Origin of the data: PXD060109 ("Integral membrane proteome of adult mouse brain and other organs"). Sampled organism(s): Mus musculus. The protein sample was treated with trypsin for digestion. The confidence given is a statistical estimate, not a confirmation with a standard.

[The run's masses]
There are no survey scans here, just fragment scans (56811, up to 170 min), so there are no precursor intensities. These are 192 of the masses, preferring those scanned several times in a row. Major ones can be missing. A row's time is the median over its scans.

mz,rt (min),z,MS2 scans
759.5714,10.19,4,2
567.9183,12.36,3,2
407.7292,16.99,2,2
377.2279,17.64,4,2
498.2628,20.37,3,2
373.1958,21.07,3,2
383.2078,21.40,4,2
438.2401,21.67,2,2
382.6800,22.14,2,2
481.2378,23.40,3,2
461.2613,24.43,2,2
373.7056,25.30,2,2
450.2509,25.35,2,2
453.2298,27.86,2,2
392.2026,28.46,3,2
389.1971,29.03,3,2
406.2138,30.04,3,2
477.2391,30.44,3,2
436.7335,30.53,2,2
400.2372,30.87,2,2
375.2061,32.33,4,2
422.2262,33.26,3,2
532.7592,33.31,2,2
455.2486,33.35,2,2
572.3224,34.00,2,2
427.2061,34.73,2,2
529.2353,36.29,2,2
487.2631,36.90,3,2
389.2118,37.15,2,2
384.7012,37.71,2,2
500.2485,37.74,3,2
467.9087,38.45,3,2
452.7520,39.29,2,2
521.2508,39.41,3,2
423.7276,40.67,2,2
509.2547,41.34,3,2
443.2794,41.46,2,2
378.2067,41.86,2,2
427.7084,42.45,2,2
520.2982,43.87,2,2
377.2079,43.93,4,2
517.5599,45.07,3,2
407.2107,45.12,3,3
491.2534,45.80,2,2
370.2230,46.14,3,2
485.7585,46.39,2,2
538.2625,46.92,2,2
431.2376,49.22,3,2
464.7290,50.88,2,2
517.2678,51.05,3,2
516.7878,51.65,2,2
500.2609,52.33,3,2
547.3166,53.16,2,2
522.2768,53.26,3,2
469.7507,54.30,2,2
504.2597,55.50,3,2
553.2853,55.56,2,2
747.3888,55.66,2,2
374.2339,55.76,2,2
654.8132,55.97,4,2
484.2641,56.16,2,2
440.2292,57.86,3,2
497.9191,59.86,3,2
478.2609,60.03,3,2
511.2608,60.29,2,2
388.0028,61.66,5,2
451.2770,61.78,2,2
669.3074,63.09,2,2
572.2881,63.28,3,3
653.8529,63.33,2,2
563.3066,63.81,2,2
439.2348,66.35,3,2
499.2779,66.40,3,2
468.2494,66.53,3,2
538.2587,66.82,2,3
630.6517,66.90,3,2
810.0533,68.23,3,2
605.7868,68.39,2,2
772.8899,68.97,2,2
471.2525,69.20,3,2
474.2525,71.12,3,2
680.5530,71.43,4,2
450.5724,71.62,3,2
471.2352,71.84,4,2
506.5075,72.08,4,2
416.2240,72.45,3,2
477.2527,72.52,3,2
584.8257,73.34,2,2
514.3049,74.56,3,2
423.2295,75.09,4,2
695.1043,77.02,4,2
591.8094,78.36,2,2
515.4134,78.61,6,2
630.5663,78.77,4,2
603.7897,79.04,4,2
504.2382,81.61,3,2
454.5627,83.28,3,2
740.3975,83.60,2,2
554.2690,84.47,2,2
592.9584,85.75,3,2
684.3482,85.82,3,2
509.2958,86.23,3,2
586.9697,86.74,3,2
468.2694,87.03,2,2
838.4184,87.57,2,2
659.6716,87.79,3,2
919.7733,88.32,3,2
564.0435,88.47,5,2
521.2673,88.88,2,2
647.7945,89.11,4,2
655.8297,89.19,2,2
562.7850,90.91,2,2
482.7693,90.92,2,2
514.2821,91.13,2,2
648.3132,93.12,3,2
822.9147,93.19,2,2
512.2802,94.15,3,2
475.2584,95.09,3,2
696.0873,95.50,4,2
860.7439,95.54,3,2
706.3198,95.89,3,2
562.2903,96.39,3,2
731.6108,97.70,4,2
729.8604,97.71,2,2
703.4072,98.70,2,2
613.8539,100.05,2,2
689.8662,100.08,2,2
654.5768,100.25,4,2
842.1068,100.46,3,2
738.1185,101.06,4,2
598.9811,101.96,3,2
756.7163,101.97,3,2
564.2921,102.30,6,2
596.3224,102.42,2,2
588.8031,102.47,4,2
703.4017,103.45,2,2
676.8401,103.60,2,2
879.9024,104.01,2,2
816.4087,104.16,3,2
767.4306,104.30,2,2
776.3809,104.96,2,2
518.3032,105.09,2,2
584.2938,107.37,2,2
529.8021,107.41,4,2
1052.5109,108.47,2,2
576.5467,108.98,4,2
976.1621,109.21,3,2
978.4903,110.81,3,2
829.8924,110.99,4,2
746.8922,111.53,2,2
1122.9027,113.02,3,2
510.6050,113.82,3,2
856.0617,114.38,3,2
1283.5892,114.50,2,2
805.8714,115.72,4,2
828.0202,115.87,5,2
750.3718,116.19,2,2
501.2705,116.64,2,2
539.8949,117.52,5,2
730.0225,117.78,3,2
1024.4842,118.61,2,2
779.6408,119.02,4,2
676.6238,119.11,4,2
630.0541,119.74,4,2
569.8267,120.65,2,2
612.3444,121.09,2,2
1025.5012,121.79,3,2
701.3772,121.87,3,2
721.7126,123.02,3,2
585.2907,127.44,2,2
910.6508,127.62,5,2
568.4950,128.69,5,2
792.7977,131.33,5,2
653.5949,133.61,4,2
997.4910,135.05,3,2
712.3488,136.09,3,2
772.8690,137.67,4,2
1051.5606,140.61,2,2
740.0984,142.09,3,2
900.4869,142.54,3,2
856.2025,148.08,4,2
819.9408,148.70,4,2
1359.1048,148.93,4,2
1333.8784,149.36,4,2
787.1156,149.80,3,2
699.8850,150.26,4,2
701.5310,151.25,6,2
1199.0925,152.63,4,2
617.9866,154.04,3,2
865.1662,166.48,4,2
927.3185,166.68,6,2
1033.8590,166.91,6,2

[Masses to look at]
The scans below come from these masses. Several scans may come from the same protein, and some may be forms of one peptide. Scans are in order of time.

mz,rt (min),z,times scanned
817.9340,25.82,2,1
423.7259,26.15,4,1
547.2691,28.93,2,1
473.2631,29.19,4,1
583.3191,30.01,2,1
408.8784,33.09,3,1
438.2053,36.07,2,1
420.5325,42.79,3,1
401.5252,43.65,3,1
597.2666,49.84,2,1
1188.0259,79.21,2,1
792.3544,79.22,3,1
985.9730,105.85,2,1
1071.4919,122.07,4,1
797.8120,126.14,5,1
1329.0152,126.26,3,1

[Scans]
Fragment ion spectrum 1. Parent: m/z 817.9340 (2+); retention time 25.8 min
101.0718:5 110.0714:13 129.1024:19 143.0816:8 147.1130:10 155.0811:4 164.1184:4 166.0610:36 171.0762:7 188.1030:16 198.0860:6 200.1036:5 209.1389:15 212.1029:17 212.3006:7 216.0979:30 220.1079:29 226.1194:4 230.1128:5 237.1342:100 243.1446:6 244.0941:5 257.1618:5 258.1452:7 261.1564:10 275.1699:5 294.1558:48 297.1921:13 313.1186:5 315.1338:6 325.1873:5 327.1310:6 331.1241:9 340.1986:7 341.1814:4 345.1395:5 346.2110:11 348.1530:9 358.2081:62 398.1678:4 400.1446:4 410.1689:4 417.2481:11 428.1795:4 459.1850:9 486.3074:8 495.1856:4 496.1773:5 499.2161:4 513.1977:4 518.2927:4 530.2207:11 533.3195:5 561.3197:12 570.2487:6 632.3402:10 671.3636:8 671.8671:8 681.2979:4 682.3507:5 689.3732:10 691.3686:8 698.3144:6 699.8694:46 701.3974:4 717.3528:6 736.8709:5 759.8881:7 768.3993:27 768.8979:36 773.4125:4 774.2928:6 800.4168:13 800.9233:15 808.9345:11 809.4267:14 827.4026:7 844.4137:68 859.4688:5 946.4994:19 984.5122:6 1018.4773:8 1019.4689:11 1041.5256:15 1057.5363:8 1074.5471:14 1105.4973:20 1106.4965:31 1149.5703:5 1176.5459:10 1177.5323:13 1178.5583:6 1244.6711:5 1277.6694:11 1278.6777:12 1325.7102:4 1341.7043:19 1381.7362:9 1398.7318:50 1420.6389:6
Likeliest peptide: VHGPGIQSGTTNKPNK
Confidence: very strong
Source protein: Filamin-A (Flna, Q8BTM8)
Peak identities:
m/z 101.0718: immonium Q
m/z 110.0714: immonium H
m/z 129.1024: y1-H2O
m/z 147.1130: y1
m/z 155.0811: internal GP
m/z 188.1030: internal QS-CO
m/z 198.0860: internal QS-H2O
m/z 209.1389: a2
m/z 212.1029: internal PN
m/z 216.0979: internal QS
m/z 237.1342: b2
m/z 243.1446: y2-H2O
m/z 261.1564: y2
m/z 294.1558: b3
m/z 325.1873: internal GPGI
m/z 340.1986: y3-H2O
m/z 341.1814: y3-NH3
m/z 358.2081: y3
m/z 486.3074: y4
m/z 533.3195: a6
m/z 561.3197: b6
m/z 671.3636: y13++
m/z 671.8671: y13++ isotope
m/z 689.3732: b7
m/z 691.3686: y14-NH3++
m/z 699.8694: y14++
m/z 701.3974: y6
m/z 759.8881: y15-NH3++
m/z 768.3993: y15++
m/z 768.8979: y15++ isotope
m/z 808.9345: prec-H2O++
m/z 809.4267: prec-NH3++
m/z 859.4688: y8
m/z 946.4994: y9
m/z 1018.4773: b11-NH3
m/z 1057.5363: y10-NH3
m/z 1074.5471: y10
m/z 1149.5703: b12
m/z 1244.6711: y12
m/z 1277.6694: b13
m/z 1278.6777: b13 isotope
m/z 1341.7043: y13
m/z 1398.7318: y14

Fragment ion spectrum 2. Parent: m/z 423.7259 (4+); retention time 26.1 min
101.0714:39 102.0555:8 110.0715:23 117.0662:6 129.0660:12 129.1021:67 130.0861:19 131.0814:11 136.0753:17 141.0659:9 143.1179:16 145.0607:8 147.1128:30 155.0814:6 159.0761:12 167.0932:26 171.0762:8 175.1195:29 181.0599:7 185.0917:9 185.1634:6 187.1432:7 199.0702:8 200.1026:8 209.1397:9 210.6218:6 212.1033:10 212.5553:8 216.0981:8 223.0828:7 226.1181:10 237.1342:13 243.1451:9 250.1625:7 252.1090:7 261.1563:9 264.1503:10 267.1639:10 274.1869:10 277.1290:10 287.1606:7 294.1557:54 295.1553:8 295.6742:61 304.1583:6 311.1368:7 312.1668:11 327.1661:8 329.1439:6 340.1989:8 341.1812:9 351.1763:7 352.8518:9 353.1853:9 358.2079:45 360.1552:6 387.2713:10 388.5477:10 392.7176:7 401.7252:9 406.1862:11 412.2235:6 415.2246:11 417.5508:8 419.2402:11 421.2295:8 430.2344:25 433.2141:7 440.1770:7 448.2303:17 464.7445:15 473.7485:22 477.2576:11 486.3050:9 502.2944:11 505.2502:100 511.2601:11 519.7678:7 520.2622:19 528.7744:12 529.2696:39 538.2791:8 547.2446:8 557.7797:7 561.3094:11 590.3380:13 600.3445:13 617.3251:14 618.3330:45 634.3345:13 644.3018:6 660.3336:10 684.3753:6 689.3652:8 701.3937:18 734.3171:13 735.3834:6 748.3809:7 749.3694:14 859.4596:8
Likeliest peptide: VH(cam)GPGIQSGTTNKPNK
Confidence: weak
Other candidates: (cam)-VHGPGIQSGTTNKPNK [very weak]
The peaks do not settle the modification site.
Source protein: Filamin-A (Flna, Q8BTM8), if the peptide is right
Peak identities for the leading candidate:
m/z 101.0714: immonium Q
m/z 110.0715: immonium H
m/z 129.1021: y1-H2O
m/z 130.0861: y1-NH3
m/z 131.0814: y2++
m/z 147.1128: y1
m/z 212.1033: internal GPG
m/z 243.1451: y2-H2O
m/z 261.1563: y2
m/z 287.1606: y8+++
m/z 294.1557: b2
m/z 340.1989: y3-H2O
m/z 341.1812: y3-NH3
m/z 351.1763: b3
m/z 358.2079: y3
m/z 392.7176: y7-H2O++
m/z 401.7252: y7++
m/z 406.1862: internal H(cam)GPG
m/z 421.2295: y8-H2O++
m/z 430.2344: y8++
m/z 448.2303: b4
m/z 464.7445: y9-H2O++
m/z 473.7485: y9++
m/z 477.2576: a5
m/z 486.3050: y4
m/z 505.2502: b5
m/z 528.7744: y10-H2O++
m/z 529.2696: y10-NH3++
m/z 590.3380: a6
m/z 600.3445: y5
m/z 618.3330: b6
m/z 684.3753: y6-NH3
m/z 701.3937: y6
m/z 859.4596: y8

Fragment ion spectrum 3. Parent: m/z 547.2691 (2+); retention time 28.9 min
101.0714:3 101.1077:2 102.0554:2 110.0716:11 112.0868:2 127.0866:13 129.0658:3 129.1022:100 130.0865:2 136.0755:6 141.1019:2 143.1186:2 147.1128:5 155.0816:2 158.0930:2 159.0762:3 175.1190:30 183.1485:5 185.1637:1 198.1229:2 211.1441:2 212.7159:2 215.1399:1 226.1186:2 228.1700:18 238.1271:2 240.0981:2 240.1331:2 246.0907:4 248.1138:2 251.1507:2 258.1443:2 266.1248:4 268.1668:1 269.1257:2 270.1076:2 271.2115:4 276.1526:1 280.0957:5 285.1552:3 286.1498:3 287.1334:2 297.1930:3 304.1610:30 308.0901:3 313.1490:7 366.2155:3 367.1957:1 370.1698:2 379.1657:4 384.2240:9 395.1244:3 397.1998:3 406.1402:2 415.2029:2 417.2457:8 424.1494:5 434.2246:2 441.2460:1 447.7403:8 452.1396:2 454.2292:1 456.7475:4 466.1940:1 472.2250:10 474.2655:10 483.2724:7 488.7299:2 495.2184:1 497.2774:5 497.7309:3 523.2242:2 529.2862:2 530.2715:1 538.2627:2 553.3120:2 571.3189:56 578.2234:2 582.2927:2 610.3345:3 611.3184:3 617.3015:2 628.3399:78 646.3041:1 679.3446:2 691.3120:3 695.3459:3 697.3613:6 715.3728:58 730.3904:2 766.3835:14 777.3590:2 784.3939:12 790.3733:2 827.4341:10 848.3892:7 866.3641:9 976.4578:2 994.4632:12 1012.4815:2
Likeliest peptide: VKC(triox)SGPGLER
Confidence: strong
Source protein: Filamin-A (Flna, Q8BTM8)
Peak identities:
m/z 101.1077: immonium K
m/z 102.0554: immonium E
m/z 112.0868: immonium R-NH3
m/z 127.0866: internal GP-CO
m/z 155.0816: internal GP
m/z 158.0930: y1-NH3
m/z 175.1190: y1
m/z 211.1441: b2-NH3
m/z 228.1700: b2
m/z 268.1668: internal PGL
m/z 280.0957: internal KC(triox)
m/z 286.1498: y2-H2O
m/z 287.1334: y2-NH3
m/z 304.1610: y2
m/z 379.1657: b3
m/z 417.2457: y3
m/z 424.1494: internal KC(triox)SG
m/z 466.1940: b4
m/z 474.2655: y4
m/z 488.7299: y9-H2O++
m/z 495.2184: a5
m/z 497.7309: y9++
m/z 523.2242: b5
m/z 538.2627: prec-H2O++
m/z 553.3120: y5-H2O
m/z 571.3189: y5
m/z 610.3345: y6-H2O
m/z 611.3184: y6-NH3
m/z 628.3399: y6
m/z 697.3613: y7-H2O
m/z 715.3728: y7
m/z 790.3733: b8
m/z 866.3641: y8
m/z 976.4578: y9-H2O
m/z 994.4632: y9

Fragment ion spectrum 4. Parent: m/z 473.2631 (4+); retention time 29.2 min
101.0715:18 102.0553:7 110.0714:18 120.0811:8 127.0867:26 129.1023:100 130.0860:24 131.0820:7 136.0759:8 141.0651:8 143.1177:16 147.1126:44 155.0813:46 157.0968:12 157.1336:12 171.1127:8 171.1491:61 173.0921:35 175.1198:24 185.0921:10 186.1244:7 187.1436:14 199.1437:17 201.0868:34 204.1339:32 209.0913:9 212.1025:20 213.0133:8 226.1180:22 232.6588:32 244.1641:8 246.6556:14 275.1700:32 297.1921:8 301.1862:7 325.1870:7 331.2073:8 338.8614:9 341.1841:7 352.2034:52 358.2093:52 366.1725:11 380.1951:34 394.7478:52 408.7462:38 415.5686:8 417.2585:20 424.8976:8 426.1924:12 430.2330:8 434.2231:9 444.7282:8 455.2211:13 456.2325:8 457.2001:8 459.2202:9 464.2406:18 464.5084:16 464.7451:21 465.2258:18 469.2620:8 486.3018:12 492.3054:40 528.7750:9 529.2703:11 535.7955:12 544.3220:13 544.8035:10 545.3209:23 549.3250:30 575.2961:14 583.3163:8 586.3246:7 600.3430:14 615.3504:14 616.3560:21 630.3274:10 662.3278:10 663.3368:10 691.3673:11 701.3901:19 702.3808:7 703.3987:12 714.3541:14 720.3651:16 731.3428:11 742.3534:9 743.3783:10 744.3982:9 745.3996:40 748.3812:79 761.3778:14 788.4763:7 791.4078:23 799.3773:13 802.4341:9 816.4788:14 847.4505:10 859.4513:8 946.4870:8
Relative to scan 1, the neutral mass is about 255.17 Da heavier. Recurring here: that scan's y1, y3, y4, y6, y8 and y9. Shifted by that mass: scan 1's b2 to 492.3054 (b4 here), b3 to 549.3250 (b5 here), b6 to 816.4788 (b8 here).
Likeliest peptide: VRVHGPGIQSGTTNKPNK
Confidence: very strong
Source protein: Filamin-A (Flna, Q8BTM8)
Peak identities:
m/z 101.0715: immonium Q
m/z 110.0714: immonium H
m/z 120.0811: b2-NH3++
m/z 129.1023: y1-H2O
m/z 130.0860: y1-NH3
m/z 131.0820: y2++
m/z 147.1126: y1
m/z 212.1025: internal GPG
m/z 246.6556: b4++
m/z 275.1700: b5++
m/z 325.1870: internal GPGI
m/z 341.1841: y3-NH3
m/z 352.2034: b7++
m/z 358.2093: y3
m/z 408.7462: b8++
m/z 430.2330: y8++
m/z 464.7451: y9-H2O++
m/z 486.3018: y4
m/z 492.3054: b4
m/z 528.7750: y10-H2O++
m/z 529.2703: y10-NH3++
m/z 535.7955: b11-H2O++
m/z 544.8035: b11++
m/z 549.3250: b5
m/z 583.3163: y5-NH3
m/z 586.3246: b12-H2O++
m/z 600.3430: y5
m/z 691.3673: y14-NH3++
m/z 701.3901: y6
m/z 703.3987: b7
m/z 802.4341: y7
m/z 816.4788: b8
m/z 859.4513: y8
m/z 946.4870: y9

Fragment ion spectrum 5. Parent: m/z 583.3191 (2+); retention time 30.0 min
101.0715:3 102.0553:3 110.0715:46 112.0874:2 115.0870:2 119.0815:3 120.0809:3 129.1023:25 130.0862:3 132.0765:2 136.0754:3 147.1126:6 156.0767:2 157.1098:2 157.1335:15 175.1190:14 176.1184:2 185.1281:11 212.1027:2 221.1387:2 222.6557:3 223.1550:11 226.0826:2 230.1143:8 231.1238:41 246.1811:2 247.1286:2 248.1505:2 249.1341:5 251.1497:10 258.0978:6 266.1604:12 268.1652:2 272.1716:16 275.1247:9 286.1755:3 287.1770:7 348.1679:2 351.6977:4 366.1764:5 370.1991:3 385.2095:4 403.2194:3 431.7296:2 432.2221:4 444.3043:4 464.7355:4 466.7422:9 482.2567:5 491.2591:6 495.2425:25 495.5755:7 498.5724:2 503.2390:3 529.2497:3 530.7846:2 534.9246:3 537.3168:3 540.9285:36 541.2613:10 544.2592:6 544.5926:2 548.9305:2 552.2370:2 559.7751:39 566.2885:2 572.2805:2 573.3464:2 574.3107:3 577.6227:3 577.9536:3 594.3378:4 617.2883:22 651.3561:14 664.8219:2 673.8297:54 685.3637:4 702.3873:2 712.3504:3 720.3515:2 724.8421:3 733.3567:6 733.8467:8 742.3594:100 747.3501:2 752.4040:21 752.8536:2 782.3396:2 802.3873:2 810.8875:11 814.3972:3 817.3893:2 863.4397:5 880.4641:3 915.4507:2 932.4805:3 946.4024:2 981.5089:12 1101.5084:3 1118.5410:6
Likeliest peptide: ALTQTGGPH(cam)VK
Confidence: moderate
Source protein: Filamin-A (Flna, Q8BTM8), if the peptide is right
Peak identities:
m/z 101.0715: immonium Q
m/z 110.0715: immonium H
m/z 129.1023: y1-H2O
m/z 130.0862: y1-NH3
m/z 147.1126: y1
m/z 157.1335: a2
m/z 185.1281: b2
m/z 212.1027: internal GGP
m/z 246.1811: y2
m/z 268.1652: b3-H2O
m/z 286.1755: b3
m/z 431.7296: y8-H2O++
m/z 432.2221: y8-NH3++
m/z 482.2567: y9-H2O++
m/z 491.2591: y9++
m/z 537.3168: y4
m/z 574.3107: prec-H2O++
m/z 594.3378: y5
m/z 651.3561: y6
m/z 752.4040: y7
m/z 863.4397: y8-NH3
m/z 880.4641: y8
m/z 981.5089: y9

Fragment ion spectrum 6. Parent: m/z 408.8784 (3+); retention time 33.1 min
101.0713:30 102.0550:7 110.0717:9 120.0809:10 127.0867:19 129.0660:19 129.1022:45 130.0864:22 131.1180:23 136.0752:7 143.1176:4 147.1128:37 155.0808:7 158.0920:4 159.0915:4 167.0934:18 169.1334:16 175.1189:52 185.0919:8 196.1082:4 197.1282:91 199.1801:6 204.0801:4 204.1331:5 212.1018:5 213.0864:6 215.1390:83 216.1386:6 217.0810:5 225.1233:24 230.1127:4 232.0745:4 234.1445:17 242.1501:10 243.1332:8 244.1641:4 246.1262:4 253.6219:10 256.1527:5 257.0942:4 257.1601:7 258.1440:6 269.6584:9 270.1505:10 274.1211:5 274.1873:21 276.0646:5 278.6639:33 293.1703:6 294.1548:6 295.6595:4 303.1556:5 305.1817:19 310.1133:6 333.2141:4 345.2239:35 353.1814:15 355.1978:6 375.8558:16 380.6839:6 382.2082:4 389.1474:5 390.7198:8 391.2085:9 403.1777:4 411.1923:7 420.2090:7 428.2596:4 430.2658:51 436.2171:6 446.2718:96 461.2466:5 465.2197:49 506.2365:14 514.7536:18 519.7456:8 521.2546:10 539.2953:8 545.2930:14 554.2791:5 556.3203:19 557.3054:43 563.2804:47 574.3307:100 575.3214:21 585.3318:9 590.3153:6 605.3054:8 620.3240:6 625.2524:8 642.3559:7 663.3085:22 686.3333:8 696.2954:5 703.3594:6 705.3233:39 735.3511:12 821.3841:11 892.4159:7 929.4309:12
Likeliest peptide: VPVH(cam)DVTDASK
Confidence: strong
Source protein: Filamin-A (Flna, Q8BTM8)
Peak identities:
m/z 110.0717: immonium H
m/z 129.1022: y1-H2O
m/z 130.0864: y1-NH3
m/z 147.1128: y1
m/z 169.1334: a2
m/z 197.1282: b2
m/z 234.1445: y2
m/z 303.1556: b5++
m/z 305.1817: y3
m/z 375.8558: y10+++
m/z 391.2085: internal PVH(cam)
m/z 403.1777: y4-NH3
m/z 420.2090: y4
m/z 465.2197: y8++
m/z 506.2365: y9-NH3++
m/z 514.7536: y9++
m/z 521.2546: y5
m/z 554.2791: y10-H2O++
m/z 563.2804: y10++
m/z 605.3054: b5
m/z 620.3240: y6
m/z 735.3511: y7
m/z 929.4309: y8

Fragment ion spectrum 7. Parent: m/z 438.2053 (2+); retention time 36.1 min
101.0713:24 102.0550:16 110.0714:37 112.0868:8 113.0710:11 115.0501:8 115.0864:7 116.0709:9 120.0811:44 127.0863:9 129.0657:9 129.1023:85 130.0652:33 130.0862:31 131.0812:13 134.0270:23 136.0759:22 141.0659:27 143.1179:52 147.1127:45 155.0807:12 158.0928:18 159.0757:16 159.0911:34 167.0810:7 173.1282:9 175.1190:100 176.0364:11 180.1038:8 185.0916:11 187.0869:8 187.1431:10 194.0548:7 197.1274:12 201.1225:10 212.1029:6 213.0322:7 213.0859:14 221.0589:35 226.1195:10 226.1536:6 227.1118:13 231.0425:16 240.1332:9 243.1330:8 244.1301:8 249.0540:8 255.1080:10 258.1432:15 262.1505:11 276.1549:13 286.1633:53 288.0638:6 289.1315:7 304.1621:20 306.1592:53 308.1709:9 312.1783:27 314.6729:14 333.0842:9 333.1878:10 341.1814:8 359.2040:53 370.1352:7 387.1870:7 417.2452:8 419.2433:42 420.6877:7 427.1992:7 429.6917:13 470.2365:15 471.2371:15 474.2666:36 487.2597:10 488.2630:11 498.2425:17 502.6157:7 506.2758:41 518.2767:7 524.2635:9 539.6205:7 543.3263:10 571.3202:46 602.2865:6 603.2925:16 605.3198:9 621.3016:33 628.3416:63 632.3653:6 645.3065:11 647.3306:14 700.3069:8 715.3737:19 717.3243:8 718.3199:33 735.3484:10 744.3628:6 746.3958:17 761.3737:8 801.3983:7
Compared with scan 3, this peptide measures about 218.13 Da lighter. Recurring here: that scan's y1, y2, y3, y4, y5, y6 and y7.
Likeliest peptide: C(cam)SGPGLER
Confidence: very strong
Source protein: Filamin-A (Flna, Q8BTM8)
Peak identities:
m/z 102.0550: immonium E
m/z 112.0868: immonium R-NH3
m/z 158.0928: y1-NH3
m/z 175.1190: y1
m/z 212.1029: internal GPG
m/z 286.1633: y5++
m/z 304.1621: y2
m/z 306.1592: y6-NH3++
m/z 314.6729: y6++
m/z 417.2452: y3
m/z 429.6917: prec-NH3++
m/z 474.2666: y4
m/z 571.3202: y5
m/z 628.3416: y6
m/z 715.3737: y7
Further peaks fit a co-eluting peptide: VAHGGTWDQPSR, charge 3, m/z 437.55; its peaks: y2 262.1505, b3 308.1709, y3 359.2040, y4 487.2597, y5 602.2865

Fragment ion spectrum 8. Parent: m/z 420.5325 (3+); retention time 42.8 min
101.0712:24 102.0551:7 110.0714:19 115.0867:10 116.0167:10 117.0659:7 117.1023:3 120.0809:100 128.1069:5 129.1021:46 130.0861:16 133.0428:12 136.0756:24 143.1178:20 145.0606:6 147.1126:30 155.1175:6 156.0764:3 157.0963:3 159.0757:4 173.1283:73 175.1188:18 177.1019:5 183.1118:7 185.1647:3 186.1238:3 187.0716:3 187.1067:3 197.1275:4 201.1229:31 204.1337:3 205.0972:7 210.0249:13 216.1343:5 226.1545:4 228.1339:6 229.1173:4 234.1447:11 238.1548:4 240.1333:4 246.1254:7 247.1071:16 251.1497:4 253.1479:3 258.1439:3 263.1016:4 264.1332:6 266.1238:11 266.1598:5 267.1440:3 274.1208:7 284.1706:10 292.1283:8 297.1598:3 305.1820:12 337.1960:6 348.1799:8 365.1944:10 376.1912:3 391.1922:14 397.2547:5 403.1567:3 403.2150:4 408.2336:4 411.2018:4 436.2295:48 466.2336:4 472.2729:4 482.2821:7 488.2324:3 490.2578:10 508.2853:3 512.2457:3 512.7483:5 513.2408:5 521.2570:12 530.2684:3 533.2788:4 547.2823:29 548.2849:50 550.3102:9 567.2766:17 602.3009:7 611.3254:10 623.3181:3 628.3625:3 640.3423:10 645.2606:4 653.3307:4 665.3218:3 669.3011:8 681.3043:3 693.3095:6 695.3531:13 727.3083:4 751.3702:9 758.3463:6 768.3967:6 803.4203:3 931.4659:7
Likeliest peptide: (cam)-AHVAPC(cam)FDASK
Confidence: weak
Other candidates: AH(cam)VAPC(cam)FDASK [very weak]
The peaks do not settle the modification site.
Source protein: Filamin-A (Flna, Q8BTM8), if the peptide is right
Peak identities for the leading candidate:
m/z 101.0712: a1
m/z 110.0714: immonium H
m/z 120.0809: immonium F
m/z 129.1021: y1-H2O
m/z 130.0861: y1-NH3
m/z 133.0428: immonium C(cam)
m/z 147.1126: y1
m/z 216.1343: y2-H2O
m/z 234.1447: y2
m/z 258.1439: b5-H2O++
m/z 266.1238: b2
m/z 267.1440: b5++
m/z 305.1820: y3
m/z 337.1960: a3
m/z 365.1944: b3
m/z 408.2336: a4
m/z 436.2295: b4
m/z 533.2788: b5
m/z 567.2766: y5
m/z 665.3218: a6
m/z 693.3095: b6
m/z 727.3083: y6

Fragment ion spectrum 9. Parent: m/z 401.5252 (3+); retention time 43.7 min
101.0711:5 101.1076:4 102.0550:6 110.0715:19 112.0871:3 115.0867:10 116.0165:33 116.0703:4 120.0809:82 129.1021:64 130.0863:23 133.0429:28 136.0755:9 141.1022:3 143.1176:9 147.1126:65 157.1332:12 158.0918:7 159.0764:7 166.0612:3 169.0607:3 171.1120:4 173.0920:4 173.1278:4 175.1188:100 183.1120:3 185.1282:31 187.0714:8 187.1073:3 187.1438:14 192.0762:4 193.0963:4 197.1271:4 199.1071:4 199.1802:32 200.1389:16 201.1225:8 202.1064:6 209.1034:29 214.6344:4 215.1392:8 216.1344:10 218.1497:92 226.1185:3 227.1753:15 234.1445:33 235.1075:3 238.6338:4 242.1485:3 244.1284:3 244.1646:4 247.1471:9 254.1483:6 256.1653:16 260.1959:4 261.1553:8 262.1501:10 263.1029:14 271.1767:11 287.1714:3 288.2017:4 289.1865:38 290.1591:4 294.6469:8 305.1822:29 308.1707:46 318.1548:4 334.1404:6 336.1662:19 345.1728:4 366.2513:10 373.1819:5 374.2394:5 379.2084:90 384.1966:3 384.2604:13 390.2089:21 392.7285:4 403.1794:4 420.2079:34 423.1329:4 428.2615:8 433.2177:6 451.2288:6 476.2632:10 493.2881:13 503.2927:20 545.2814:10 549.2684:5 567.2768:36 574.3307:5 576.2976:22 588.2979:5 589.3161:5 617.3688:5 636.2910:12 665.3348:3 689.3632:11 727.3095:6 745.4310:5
Likeliest peptide: AHVAPC(cam)FDASK
Confidence: very strong
Source protein: Filamin-A (Flna, Q8BTM8)
Peak identities:
m/z 101.1076: immonium K
m/z 110.0715: immonium H
m/z 120.0809: immonium F
m/z 129.1021: y1-H2O
m/z 130.0863: y1-NH3
m/z 133.0429: immonium C(cam)
m/z 147.1126: y1
m/z 209.1034: b2
m/z 216.1344: y2-H2O
m/z 234.1445: y2
m/z 238.6338: b5++
m/z 287.1714: y3-H2O
m/z 290.1591: b3-H2O
m/z 305.1822: y3
m/z 308.1707: b3
m/z 334.1404: internal FDA
m/z 379.2084: b4
m/z 403.1794: y4-NH3
m/z 420.2079: y4
m/z 423.1329: internal C(cam)FD
m/z 476.2632: b5
m/z 549.2684: y5-H2O
m/z 567.2768: y5
m/z 636.2910: b6
m/z 727.3095: y6

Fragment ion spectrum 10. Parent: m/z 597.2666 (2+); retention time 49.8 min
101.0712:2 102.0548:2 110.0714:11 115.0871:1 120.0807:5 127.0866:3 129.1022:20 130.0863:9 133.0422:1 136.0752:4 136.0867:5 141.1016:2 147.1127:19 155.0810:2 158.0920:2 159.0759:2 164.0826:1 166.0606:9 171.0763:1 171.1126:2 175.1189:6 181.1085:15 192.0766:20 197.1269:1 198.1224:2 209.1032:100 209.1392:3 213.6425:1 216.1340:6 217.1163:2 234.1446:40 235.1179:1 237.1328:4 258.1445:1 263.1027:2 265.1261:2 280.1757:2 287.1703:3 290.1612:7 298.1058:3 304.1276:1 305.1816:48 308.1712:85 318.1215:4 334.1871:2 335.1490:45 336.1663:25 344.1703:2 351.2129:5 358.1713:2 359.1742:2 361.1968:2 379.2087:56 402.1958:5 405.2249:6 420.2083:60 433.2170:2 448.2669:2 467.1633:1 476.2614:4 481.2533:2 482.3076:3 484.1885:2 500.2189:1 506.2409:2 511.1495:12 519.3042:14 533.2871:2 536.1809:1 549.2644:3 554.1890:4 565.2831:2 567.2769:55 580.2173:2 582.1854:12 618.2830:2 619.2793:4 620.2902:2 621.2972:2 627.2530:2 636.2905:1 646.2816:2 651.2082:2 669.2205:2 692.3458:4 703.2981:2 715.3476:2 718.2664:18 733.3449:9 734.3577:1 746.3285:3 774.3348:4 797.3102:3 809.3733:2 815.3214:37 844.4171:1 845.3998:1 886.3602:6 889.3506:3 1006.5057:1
Compared with scan 9, the neutral mass is about 9.04 Da lighter. Recurring here: that scan's b3, b4, b5, y1, y2, y3, y4 and y5. Moved by the same mass: scan 9's b6 to 627.2530, y6 to 718.2664.
Likeliest peptide: AHVAPC(triox)FDASK
Confidence: strong
Source protein: Filamin-A (Flna, Q8BTM8)
Peak identities:
m/z 110.0714: immonium H
m/z 120.0807: immonium F
m/z 129.1022: y1-H2O
m/z 130.0863: y1-NH3
m/z 147.1127: y1
m/z 159.0759: internal AS
m/z 171.1126: internal VA
m/z 181.1085: a2
m/z 209.1032: b2
m/z 209.1392: internal HV-CO
m/z 216.1340: y2-H2O
m/z 217.1163: y2-NH3
m/z 234.1446: y2
m/z 237.1328: internal HV
m/z 263.1027: internal FD
m/z 280.1757: a3
m/z 287.1703: y3-H2O
m/z 290.1612: b3-H2O
m/z 305.1816: y3
m/z 308.1712: b3
m/z 351.2129: a4
m/z 361.1968: b4-H2O
m/z 379.2087: b4
m/z 402.1958: y4-H2O
m/z 405.2249: internal HVAP
m/z 420.2083: y4
m/z 448.2669: a5
m/z 476.2614: b5
m/z 511.1495: internal PC(triox)FD
m/z 549.2644: y5-H2O
m/z 567.2769: y5
m/z 582.1854: internal PC(triox)FDA
m/z 627.2530: b6
m/z 669.2205: internal PC(triox)FDAS
m/z 718.2664: y6
m/z 797.3102: y7-H2O
m/z 815.3214: y7
m/z 886.3602: y8
m/z 889.3506: b8

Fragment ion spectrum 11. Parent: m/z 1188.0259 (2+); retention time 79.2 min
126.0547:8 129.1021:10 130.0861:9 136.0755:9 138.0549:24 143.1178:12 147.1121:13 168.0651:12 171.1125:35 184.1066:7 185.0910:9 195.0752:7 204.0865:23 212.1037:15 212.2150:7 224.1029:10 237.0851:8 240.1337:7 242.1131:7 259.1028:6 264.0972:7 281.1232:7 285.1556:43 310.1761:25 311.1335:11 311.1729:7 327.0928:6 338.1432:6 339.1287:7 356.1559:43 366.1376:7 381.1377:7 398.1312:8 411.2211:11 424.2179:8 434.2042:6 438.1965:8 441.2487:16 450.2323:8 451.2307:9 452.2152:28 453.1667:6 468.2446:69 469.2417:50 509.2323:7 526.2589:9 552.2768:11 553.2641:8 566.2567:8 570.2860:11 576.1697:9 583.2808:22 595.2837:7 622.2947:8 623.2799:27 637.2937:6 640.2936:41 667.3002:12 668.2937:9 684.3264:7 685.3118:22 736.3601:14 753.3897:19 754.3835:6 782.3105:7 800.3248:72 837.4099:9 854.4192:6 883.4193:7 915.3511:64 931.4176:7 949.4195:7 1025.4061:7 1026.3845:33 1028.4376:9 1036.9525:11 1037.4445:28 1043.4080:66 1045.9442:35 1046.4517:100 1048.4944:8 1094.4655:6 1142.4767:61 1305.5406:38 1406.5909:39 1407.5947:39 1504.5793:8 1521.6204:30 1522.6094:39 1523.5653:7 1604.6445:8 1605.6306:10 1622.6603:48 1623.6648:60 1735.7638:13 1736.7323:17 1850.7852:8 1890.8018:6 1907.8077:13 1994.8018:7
Likeliest peptide: VANPSGNLTDTYVQDC(cam)GDGTYK
Confidence: very strong
Source protein: Filamin-A (Flna, Q8BTM8)
Peak identities:
m/z 129.1021: y1-H2O
m/z 130.0861: y1-NH3
m/z 136.0755: immonium Y
m/z 143.1178: a2
m/z 147.1121: y1
m/z 171.1125: b2
m/z 184.1066: internal NP-CO
m/z 185.0910: internal PS
m/z 212.1037: internal NP
m/z 224.1029: internal PSG-H2O
m/z 242.1131: internal PSG
m/z 259.1028: internal SGN
m/z 285.1556: b3
m/z 310.1761: y2
m/z 356.1559: internal NPSG
m/z 411.2211: y3
m/z 441.2487: a5
m/z 450.2323: y4-H2O
m/z 451.2307: b5-H2O
m/z 452.2152: b5-NH3
m/z 468.2446: y4
m/z 469.2417: b5
m/z 509.2323: b6-NH3
m/z 526.2589: b6
m/z 570.2860: internal PSGNLT
m/z 622.2947: b7-H2O
m/z 623.2799: b7-NH3
m/z 736.3601: b8-NH3
m/z 753.3897: b8
m/z 782.3105: y7-H2O
m/z 800.3248: y7
m/z 837.4099: b9-NH3
m/z 915.3511: y8
m/z 1025.4061: y9-H2O
m/z 1026.3845: y9-NH3
m/z 1036.9525: y19-H2O++
m/z 1037.4445: y19-NH3++
m/z 1043.4080: y9
m/z 1045.9442: y19++
m/z 1094.4655: y20-NH3++
m/z 1142.4767: y10
m/z 1305.5406: y11
m/z 1406.5909: y12
m/z 1407.5947: y12 isotope
m/z 1504.5793: y13-NH3
m/z 1521.6204: y13
m/z 1604.6445: y14-H2O
m/z 1605.6306: y14-NH3
m/z 1622.6603: y14
m/z 1623.6648: y14 isotope
m/z 1735.7638: b16
m/z 1907.8077: b18

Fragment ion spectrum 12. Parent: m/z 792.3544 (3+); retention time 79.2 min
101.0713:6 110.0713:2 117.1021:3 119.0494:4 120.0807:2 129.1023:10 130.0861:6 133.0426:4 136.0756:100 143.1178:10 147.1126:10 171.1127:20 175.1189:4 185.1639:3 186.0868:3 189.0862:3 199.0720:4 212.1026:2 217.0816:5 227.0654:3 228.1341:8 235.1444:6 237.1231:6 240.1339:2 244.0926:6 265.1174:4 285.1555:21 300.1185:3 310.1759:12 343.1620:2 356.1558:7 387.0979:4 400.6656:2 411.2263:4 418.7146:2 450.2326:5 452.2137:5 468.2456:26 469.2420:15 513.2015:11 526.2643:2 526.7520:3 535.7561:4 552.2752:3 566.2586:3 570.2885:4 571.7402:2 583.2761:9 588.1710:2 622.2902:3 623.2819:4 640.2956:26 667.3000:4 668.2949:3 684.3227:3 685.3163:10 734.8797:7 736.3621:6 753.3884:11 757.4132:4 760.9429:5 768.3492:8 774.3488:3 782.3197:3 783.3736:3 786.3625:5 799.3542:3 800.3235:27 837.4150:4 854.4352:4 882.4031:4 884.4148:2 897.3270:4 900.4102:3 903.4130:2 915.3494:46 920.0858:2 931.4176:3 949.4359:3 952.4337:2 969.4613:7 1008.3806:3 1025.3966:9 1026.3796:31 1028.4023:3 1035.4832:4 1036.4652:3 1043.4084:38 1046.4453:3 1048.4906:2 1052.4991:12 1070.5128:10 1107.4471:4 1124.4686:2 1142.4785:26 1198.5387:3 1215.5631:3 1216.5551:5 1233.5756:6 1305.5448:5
The same neutral mass as scan 11, in a different charge state and at about the same time. Shared peaks include scan 11's y2, y3, y4, y7, y8, y9, y10 and y11.
Likeliest peptide: VANPSGNLTDTYVQDC(cam)GDGTYK
Confidence: very strong
Source protein: Filamin-A (Flna, Q8BTM8)
Peak identities:
m/z 101.0713: immonium Q
m/z 129.1023: y1-H2O
m/z 130.0861: y1-NH3
m/z 133.0426: immonium C(cam)
m/z 136.0756: immonium Y
m/z 143.1178: a2
m/z 147.1126: y1
m/z 171.1127: b2
m/z 186.0868: internal AN
m/z 189.0862: internal TD-CO
m/z 199.0720: internal TD-H2O
m/z 212.1026: internal NP
m/z 217.0816: internal TD
m/z 228.1341: internal NL
m/z 237.1231: internal TY-CO
m/z 244.0926: internal QD
m/z 265.1174: internal TY
m/z 285.1555: b3
m/z 310.1759: y2
m/z 343.1620: internal VQD
m/z 356.1558: internal NPSG
m/z 400.6656: y7++
m/z 411.2263: y3
m/z 450.2326: y4-H2O
m/z 452.2137: b5-NH3
m/z 468.2456: y4
m/z 469.2420: b5
m/z 513.2015: y9-H2O++
m/z 526.2643: b6
m/z 570.2885: internal PSGNLT
m/z 571.7402: y10++
m/z 583.2761: y5
m/z 622.2902: b7-H2O
m/z 623.2819: b7-NH3
m/z 736.3621: b8-NH3
m/z 753.3884: b8
m/z 782.3197: y7-H2O
m/z 800.3235: y7
m/z 837.4150: b9-NH3
m/z 854.4352: b9
m/z 915.3494: y8
m/z 952.4337: b10-NH3
m/z 969.4613: b10
m/z 1025.3966: y9-H2O
m/z 1026.3796: y9-NH3
m/z 1043.4084: y9
m/z 1052.4991: b11-H2O
m/z 1070.5128: b11
m/z 1124.4686: y10-H2O
m/z 1142.4785: y10
m/z 1215.5631: b12-H2O
m/z 1216.5551: b12-NH3
m/z 1233.5756: b12
m/z 1305.5448: y11

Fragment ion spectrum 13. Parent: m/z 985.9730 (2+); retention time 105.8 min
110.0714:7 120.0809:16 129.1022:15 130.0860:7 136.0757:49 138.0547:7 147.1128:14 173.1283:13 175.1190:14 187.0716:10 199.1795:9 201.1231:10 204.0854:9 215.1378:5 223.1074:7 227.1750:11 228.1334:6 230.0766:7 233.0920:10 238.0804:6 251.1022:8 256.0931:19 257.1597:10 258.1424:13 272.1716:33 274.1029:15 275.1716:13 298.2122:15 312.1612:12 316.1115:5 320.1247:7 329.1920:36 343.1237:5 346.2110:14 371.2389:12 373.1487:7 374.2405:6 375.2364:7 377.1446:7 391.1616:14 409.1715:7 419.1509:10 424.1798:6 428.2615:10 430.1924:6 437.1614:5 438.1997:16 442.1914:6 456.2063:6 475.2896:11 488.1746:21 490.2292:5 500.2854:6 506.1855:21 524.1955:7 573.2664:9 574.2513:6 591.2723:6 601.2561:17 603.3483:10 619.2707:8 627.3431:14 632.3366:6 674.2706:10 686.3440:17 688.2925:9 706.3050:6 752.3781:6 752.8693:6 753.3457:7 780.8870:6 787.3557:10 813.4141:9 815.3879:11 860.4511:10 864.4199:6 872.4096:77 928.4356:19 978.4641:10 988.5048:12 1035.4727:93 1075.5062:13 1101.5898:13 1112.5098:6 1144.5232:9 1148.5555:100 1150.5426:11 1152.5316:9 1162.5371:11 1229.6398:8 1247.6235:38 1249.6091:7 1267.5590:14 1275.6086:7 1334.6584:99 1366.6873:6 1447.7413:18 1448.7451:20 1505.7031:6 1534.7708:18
Likeliest peptide: EGSYSISVLYGEE(cam)EVPR
Confidence: moderate
Other candidates: EGSYSISVLYGEEE(cam)VPR [very weak]
The peaks do not settle the modification site.
Source protein: Filamin-A (Flna, Q8BTM8), if the peptide is right
Peak identities for the leading candidate:
m/z 136.0757: immonium Y
m/z 173.1283: internal SI-CO
m/z 175.1190: y1
m/z 187.0716: b2
m/z 201.1231: internal SI
m/z 223.1074: internal SY-CO
m/z 233.0920: internal SY-H2O
m/z 251.1022: internal SY
m/z 256.0931: b3-H2O
m/z 272.1716: y2
m/z 274.1029: b3
m/z 316.1115: internal EE(cam)
m/z 371.2389: y3
m/z 409.1715: a4
m/z 419.1509: b4-H2O
m/z 437.1614: b4
m/z 500.2854: y4
m/z 506.1855: b5-H2O
m/z 524.1955: b5
m/z 619.2707: b6-H2O
m/z 686.3440: y5
m/z 706.3050: b7-H2O
m/z 815.3879: y6
m/z 872.4096: y7
m/z 1035.4727: y8
m/z 1148.5555: y9
m/z 1247.6235: y10
m/z 1334.6584: y11
m/z 1447.7413: y12
m/z 1448.7451: y12 isotope
m/z 1534.7708: y13

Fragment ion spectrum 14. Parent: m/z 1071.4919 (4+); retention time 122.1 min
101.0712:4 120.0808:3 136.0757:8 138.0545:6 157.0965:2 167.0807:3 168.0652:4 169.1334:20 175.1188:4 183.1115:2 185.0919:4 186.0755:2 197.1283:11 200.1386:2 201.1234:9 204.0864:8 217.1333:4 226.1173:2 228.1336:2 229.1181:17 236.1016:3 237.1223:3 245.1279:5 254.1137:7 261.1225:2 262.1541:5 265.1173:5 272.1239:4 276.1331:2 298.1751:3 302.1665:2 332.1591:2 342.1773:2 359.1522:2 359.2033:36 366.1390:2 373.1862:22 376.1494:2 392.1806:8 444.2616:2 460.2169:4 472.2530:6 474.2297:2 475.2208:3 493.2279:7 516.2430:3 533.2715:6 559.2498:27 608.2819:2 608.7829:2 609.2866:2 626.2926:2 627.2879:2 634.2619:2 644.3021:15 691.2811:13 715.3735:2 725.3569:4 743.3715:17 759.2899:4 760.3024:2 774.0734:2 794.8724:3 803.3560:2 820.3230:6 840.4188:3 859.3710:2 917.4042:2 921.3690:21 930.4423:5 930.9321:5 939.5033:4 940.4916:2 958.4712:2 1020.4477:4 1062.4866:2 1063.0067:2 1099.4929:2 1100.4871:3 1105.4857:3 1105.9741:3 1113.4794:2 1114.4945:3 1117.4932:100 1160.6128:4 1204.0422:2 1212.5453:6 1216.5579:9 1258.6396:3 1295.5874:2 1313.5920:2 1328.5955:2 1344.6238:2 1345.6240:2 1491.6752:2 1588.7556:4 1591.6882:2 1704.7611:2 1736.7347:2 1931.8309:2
Likeliest peptide: VEYTPYEEGVHSVDVTYDGSPVPSSPFQVPVTEGC(cam)DPSR
Confidence: very strong
Source protein: Filamin-A (Flna, Q8BTM8)
Peak identities:
m/z 101.0712: immonium Q
m/z 120.0808: immonium F
m/z 136.0757: immonium Y
m/z 157.0965: internal GV
m/z 167.0807: internal SP-H2O
m/z 169.1334: internal PV-CO
m/z 175.1188: y1
m/z 185.0919: internal SP
m/z 197.1283: internal PV
m/z 200.1386: internal QV-CO
m/z 201.1234: a2
m/z 217.1333: internal PF-CO
m/z 228.1336: internal QV
m/z 229.1181: b2
m/z 237.1223: internal YT-CO
m/z 245.1279: internal PF
m/z 254.1137: internal PSS-H2O
m/z 261.1225: internal PY
m/z 262.1541: y2
m/z 265.1173: internal YT
m/z 272.1239: internal PSS
m/z 276.1331: internal FQ
m/z 298.1751: internal PVT
m/z 332.1591: internal SPF
m/z 342.1773: y3-NH3
m/z 359.2033: y3
m/z 373.1862: internal PFQ
m/z 392.1806: b3
m/z 460.2169: internal SPFQ
m/z 472.2530: internal PFQV
m/z 474.2297: y4
m/z 475.2208: b4-H2O
m/z 493.2279: b4
m/z 516.2430: internal PSSPF
m/z 559.2498: y10++
m/z 608.7829: y11++
m/z 609.2866: y11++ isotope
m/z 634.2619: y5
m/z 644.3021: internal PSSPFQ
m/z 691.2811: y6
m/z 794.8724: y14++
m/z 803.3560: b14++
m/z 820.3230: y7
m/z 921.3690: y8
m/z 1020.4477: y9
m/z 1063.0067: y20-H2O++
m/z 1105.4857: b20-H2O++
m/z 1114.4945: b20++
m/z 1117.4932: y10
m/z 1212.5453: b22++
m/z 1216.5579: y11
m/z 1295.5874: b24-H2O++
m/z 1344.6238: y12
m/z 1345.6240: y12 isotope
m/z 1491.6752: y13
m/z 1704.7611: b15

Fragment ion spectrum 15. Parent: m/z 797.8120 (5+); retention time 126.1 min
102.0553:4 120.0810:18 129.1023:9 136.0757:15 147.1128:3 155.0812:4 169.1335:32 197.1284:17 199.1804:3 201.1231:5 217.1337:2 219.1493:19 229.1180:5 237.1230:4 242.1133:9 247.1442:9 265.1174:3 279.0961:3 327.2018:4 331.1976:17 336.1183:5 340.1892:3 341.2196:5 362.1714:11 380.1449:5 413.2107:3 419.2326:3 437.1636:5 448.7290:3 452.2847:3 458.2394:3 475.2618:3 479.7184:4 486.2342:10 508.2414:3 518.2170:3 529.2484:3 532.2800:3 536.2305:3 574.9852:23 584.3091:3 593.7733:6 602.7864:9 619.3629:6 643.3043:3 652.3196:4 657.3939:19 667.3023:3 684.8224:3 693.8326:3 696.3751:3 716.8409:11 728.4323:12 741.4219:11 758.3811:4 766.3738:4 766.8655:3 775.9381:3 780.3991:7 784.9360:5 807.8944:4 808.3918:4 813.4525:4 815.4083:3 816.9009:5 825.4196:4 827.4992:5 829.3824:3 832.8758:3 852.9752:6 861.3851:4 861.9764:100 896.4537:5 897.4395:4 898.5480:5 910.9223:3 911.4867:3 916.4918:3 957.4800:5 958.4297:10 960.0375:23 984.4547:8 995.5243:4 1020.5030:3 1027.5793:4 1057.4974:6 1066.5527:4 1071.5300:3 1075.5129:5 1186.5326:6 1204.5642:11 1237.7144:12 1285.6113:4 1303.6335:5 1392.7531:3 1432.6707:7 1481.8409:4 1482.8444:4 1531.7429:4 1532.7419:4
Likeliest peptide: FVPREEGPYEVEVTYDGVPVPGSPFPLEAVAPTKPSK
Confidence: very strong
Source protein: Filamin-A (Flna, Q8BTM8)
Peak identities:
m/z 102.0553: immonium E
m/z 120.0810: immonium F
m/z 129.1023: y1-H2O
m/z 136.0757: immonium Y
m/z 147.1128: y1
m/z 155.0812: internal GP
m/z 169.1335: internal VP-CO
m/z 197.1284: internal VP
m/z 201.1231: internal VT
m/z 219.1493: a2
m/z 229.1180: internal EV
m/z 237.1230: internal TY-CO
m/z 242.1133: internal PGS
m/z 247.1442: b2
m/z 265.1174: internal TY
m/z 279.0961: internal YD
m/z 327.2018: internal PTK
m/z 331.1976: y3
m/z 336.1183: internal YDG
m/z 340.1892: internal PLE
m/z 380.1449: internal TYD
m/z 437.1636: internal TYDG
m/z 486.2342: internal PGSPF
m/z 574.9852: y17+++
m/z 584.3091: internal PFPLE
m/z 602.7864: b10++
m/z 619.3629: y12++
m/z 652.3196: b11++
m/z 657.3939: y6
m/z 716.8409: b12++
m/z 728.4323: y7
m/z 741.4219: y14++
m/z 758.3811: b6
m/z 766.3738: b13++
m/z 775.9381: y15-H2O++
m/z 784.9360: y15++
m/z 807.8944: b14-H2O++
m/z 808.3918: b14-NH3++
m/z 813.4525: y16++
m/z 815.4083: b7
m/z 816.9009: b14++
m/z 827.4992: y8
m/z 852.9752: y17-H2O++
m/z 861.9764: y17++
m/z 960.0375: y19++
m/z 984.4547: b17++
m/z 1027.5793: y10
m/z 1075.5129: b9
m/z 1204.5642: b10
m/z 1237.7144: y12
m/z 1285.6113: b11-H2O
m/z 1303.6335: b11
m/z 1432.6707: b12
m/z 1481.8409: y14
m/z 1482.8444: y14 isotope
m/z 1531.7429: b13
m/z 1532.7419: b13 isotope

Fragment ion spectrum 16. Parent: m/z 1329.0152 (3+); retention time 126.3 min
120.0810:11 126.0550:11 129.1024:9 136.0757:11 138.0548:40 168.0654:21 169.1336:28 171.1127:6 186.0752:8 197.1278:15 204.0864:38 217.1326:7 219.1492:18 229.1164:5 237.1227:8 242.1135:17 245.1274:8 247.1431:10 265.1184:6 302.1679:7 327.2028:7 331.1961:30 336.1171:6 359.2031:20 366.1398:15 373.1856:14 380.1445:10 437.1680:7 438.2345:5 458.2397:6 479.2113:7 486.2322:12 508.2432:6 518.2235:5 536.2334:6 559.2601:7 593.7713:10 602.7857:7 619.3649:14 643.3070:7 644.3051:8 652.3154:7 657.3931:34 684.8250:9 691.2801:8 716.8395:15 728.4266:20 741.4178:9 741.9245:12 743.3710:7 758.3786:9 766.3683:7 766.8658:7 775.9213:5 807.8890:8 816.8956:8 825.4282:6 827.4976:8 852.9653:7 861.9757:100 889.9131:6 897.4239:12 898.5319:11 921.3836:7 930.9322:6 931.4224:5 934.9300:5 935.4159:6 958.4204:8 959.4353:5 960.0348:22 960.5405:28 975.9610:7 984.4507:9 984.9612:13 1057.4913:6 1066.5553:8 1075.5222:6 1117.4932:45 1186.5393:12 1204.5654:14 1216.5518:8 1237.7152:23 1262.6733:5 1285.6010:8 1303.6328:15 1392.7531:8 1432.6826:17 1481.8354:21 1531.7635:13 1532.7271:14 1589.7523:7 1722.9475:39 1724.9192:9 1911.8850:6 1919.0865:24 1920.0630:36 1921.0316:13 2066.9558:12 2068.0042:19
Same neutral mass as scan 15, at another charge and at about the same time. Shared peaks include scan 15's y7, y8, y12, y12++, y14, y14++, y17++ and y19++.
Likeliest peptide: FVPREEGPYEVEVTYDGVPVPGSPFPLEAVAPTKPSK
Confidence: very strong
Source protein: Filamin-A (Flna, Q8BTM8)
Peak identities:
m/z 120.0810: immonium F
m/z 129.1024: y1-H2O
m/z 136.0757: immonium Y
m/z 169.1336: internal VP-CO
m/z 171.1127: internal AV
m/z 197.1278: internal VP
m/z 217.1326: internal PF-CO
m/z 219.1492: a2
m/z 229.1164: internal EV
m/z 237.1227: internal TY-CO
m/z 242.1135: internal PGS
m/z 245.1274: internal PF
m/z 247.1431: b2
m/z 265.1184: internal TY
m/z 327.2028: internal PTK
m/z 331.1961: y3
m/z 336.1171: internal YDG
m/z 380.1445: internal TYD
m/z 437.1680: internal TYDG
m/z 438.2345: internal PVPGS
m/z 479.2113: internal VTYD
m/z 486.2322: internal PGSPF
m/z 593.7713: b10-H2O++
m/z 602.7857: b10++
m/z 619.3649: y12++
m/z 643.3070: b11-H2O++
m/z 652.3154: b11++
m/z 657.3931: y6
m/z 716.8395: b12++
m/z 728.4266: y7
m/z 741.4178: y14++
m/z 741.9245: y14++ isotope
m/z 758.3786: b6
m/z 766.3683: b13++
m/z 766.8658: b13++ isotope
m/z 775.9213: y15-H2O++
m/z 807.8890: b14-H2O++
m/z 816.8956: b14++
m/z 827.4976: y8
m/z 852.9653: y17-H2O++
m/z 861.9757: y17++
m/z 889.9131: b15-NH3++
m/z 898.5319: y9
m/z 960.0348: y19++
m/z 960.5405: y19++ isotope
m/z 984.4507: b17++
m/z 984.9612: b17++ isotope
m/z 1057.4913: b9-H2O
m/z 1075.5222: b9
m/z 1186.5393: b10-H2O
m/z 1204.5654: b10
m/z 1237.7152: y12
m/z 1285.6010: b11-H2O
m/z 1303.6328: b11
m/z 1432.6826: b12
m/z 1481.8354: y14
m/z 1531.7635: b13
m/z 1722.9475: y17
m/z 1919.0865: y19
m/z 2066.9558: b18

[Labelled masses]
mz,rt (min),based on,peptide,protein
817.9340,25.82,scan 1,VHGPGIQSGTTNKPNK,Flna
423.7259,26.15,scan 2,VH(cam)GPGIQSGTTNKPNK (only a guess),"Flna, if the peptide is right"
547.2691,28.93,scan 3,VKC(triox)SGPGLER,Flna
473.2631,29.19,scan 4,VRVHGPGIQSGTTNKPNK,Flna
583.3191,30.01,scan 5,ALTQTGGPH(cam)VK (uncertain),"Flna, if the peptide is right"
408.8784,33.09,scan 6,VPVH(cam)DVTDASK,Flna
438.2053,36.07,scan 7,C(cam)SGPGLER,Flna
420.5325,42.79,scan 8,(cam)-AHVAPC(cam)FDASK (uncertain),"Flna, if the peptide is right"
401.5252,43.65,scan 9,AHVAPC(cam)FDASK,Flna
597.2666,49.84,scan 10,AHVAPC(triox)FDASK,Flna
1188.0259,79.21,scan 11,VANPSGNLTDTYVQDC(cam)GDGTYK,Flna
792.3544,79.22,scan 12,VANPSGNLTDTYVQDC(cam)GDGTYK,Flna
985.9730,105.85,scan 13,EGSYSISVLYGEE(cam)EVPR (uncertain),"Flna, if the peptide is right"
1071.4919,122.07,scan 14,VEYTPYEEGVHSVDVTYDGSPVPSSPFQVPVTEGC(cam)DPSR,Flna
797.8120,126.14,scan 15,FVPREEGPYEVEVTYDGVPVPGSPFPLEAVAPTKPSK,Flna
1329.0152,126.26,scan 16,FVPREEGPYEVEVTYDGVPVPGSPFPLEAVAPTKPSK,Flna

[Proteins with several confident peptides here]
- Scans 1, 3, 4, 6, 7, 9, 10, 11, 12, 14, 15 and 16: 9 peptides of Filamin-A (Flna, Q8BTM8). These scans cover residues 1033-1069, 1152-1172, 1297-1375 and 1440-1450 of its 2647 residues. Scans 2, 5, 8 and 13 may belong here too.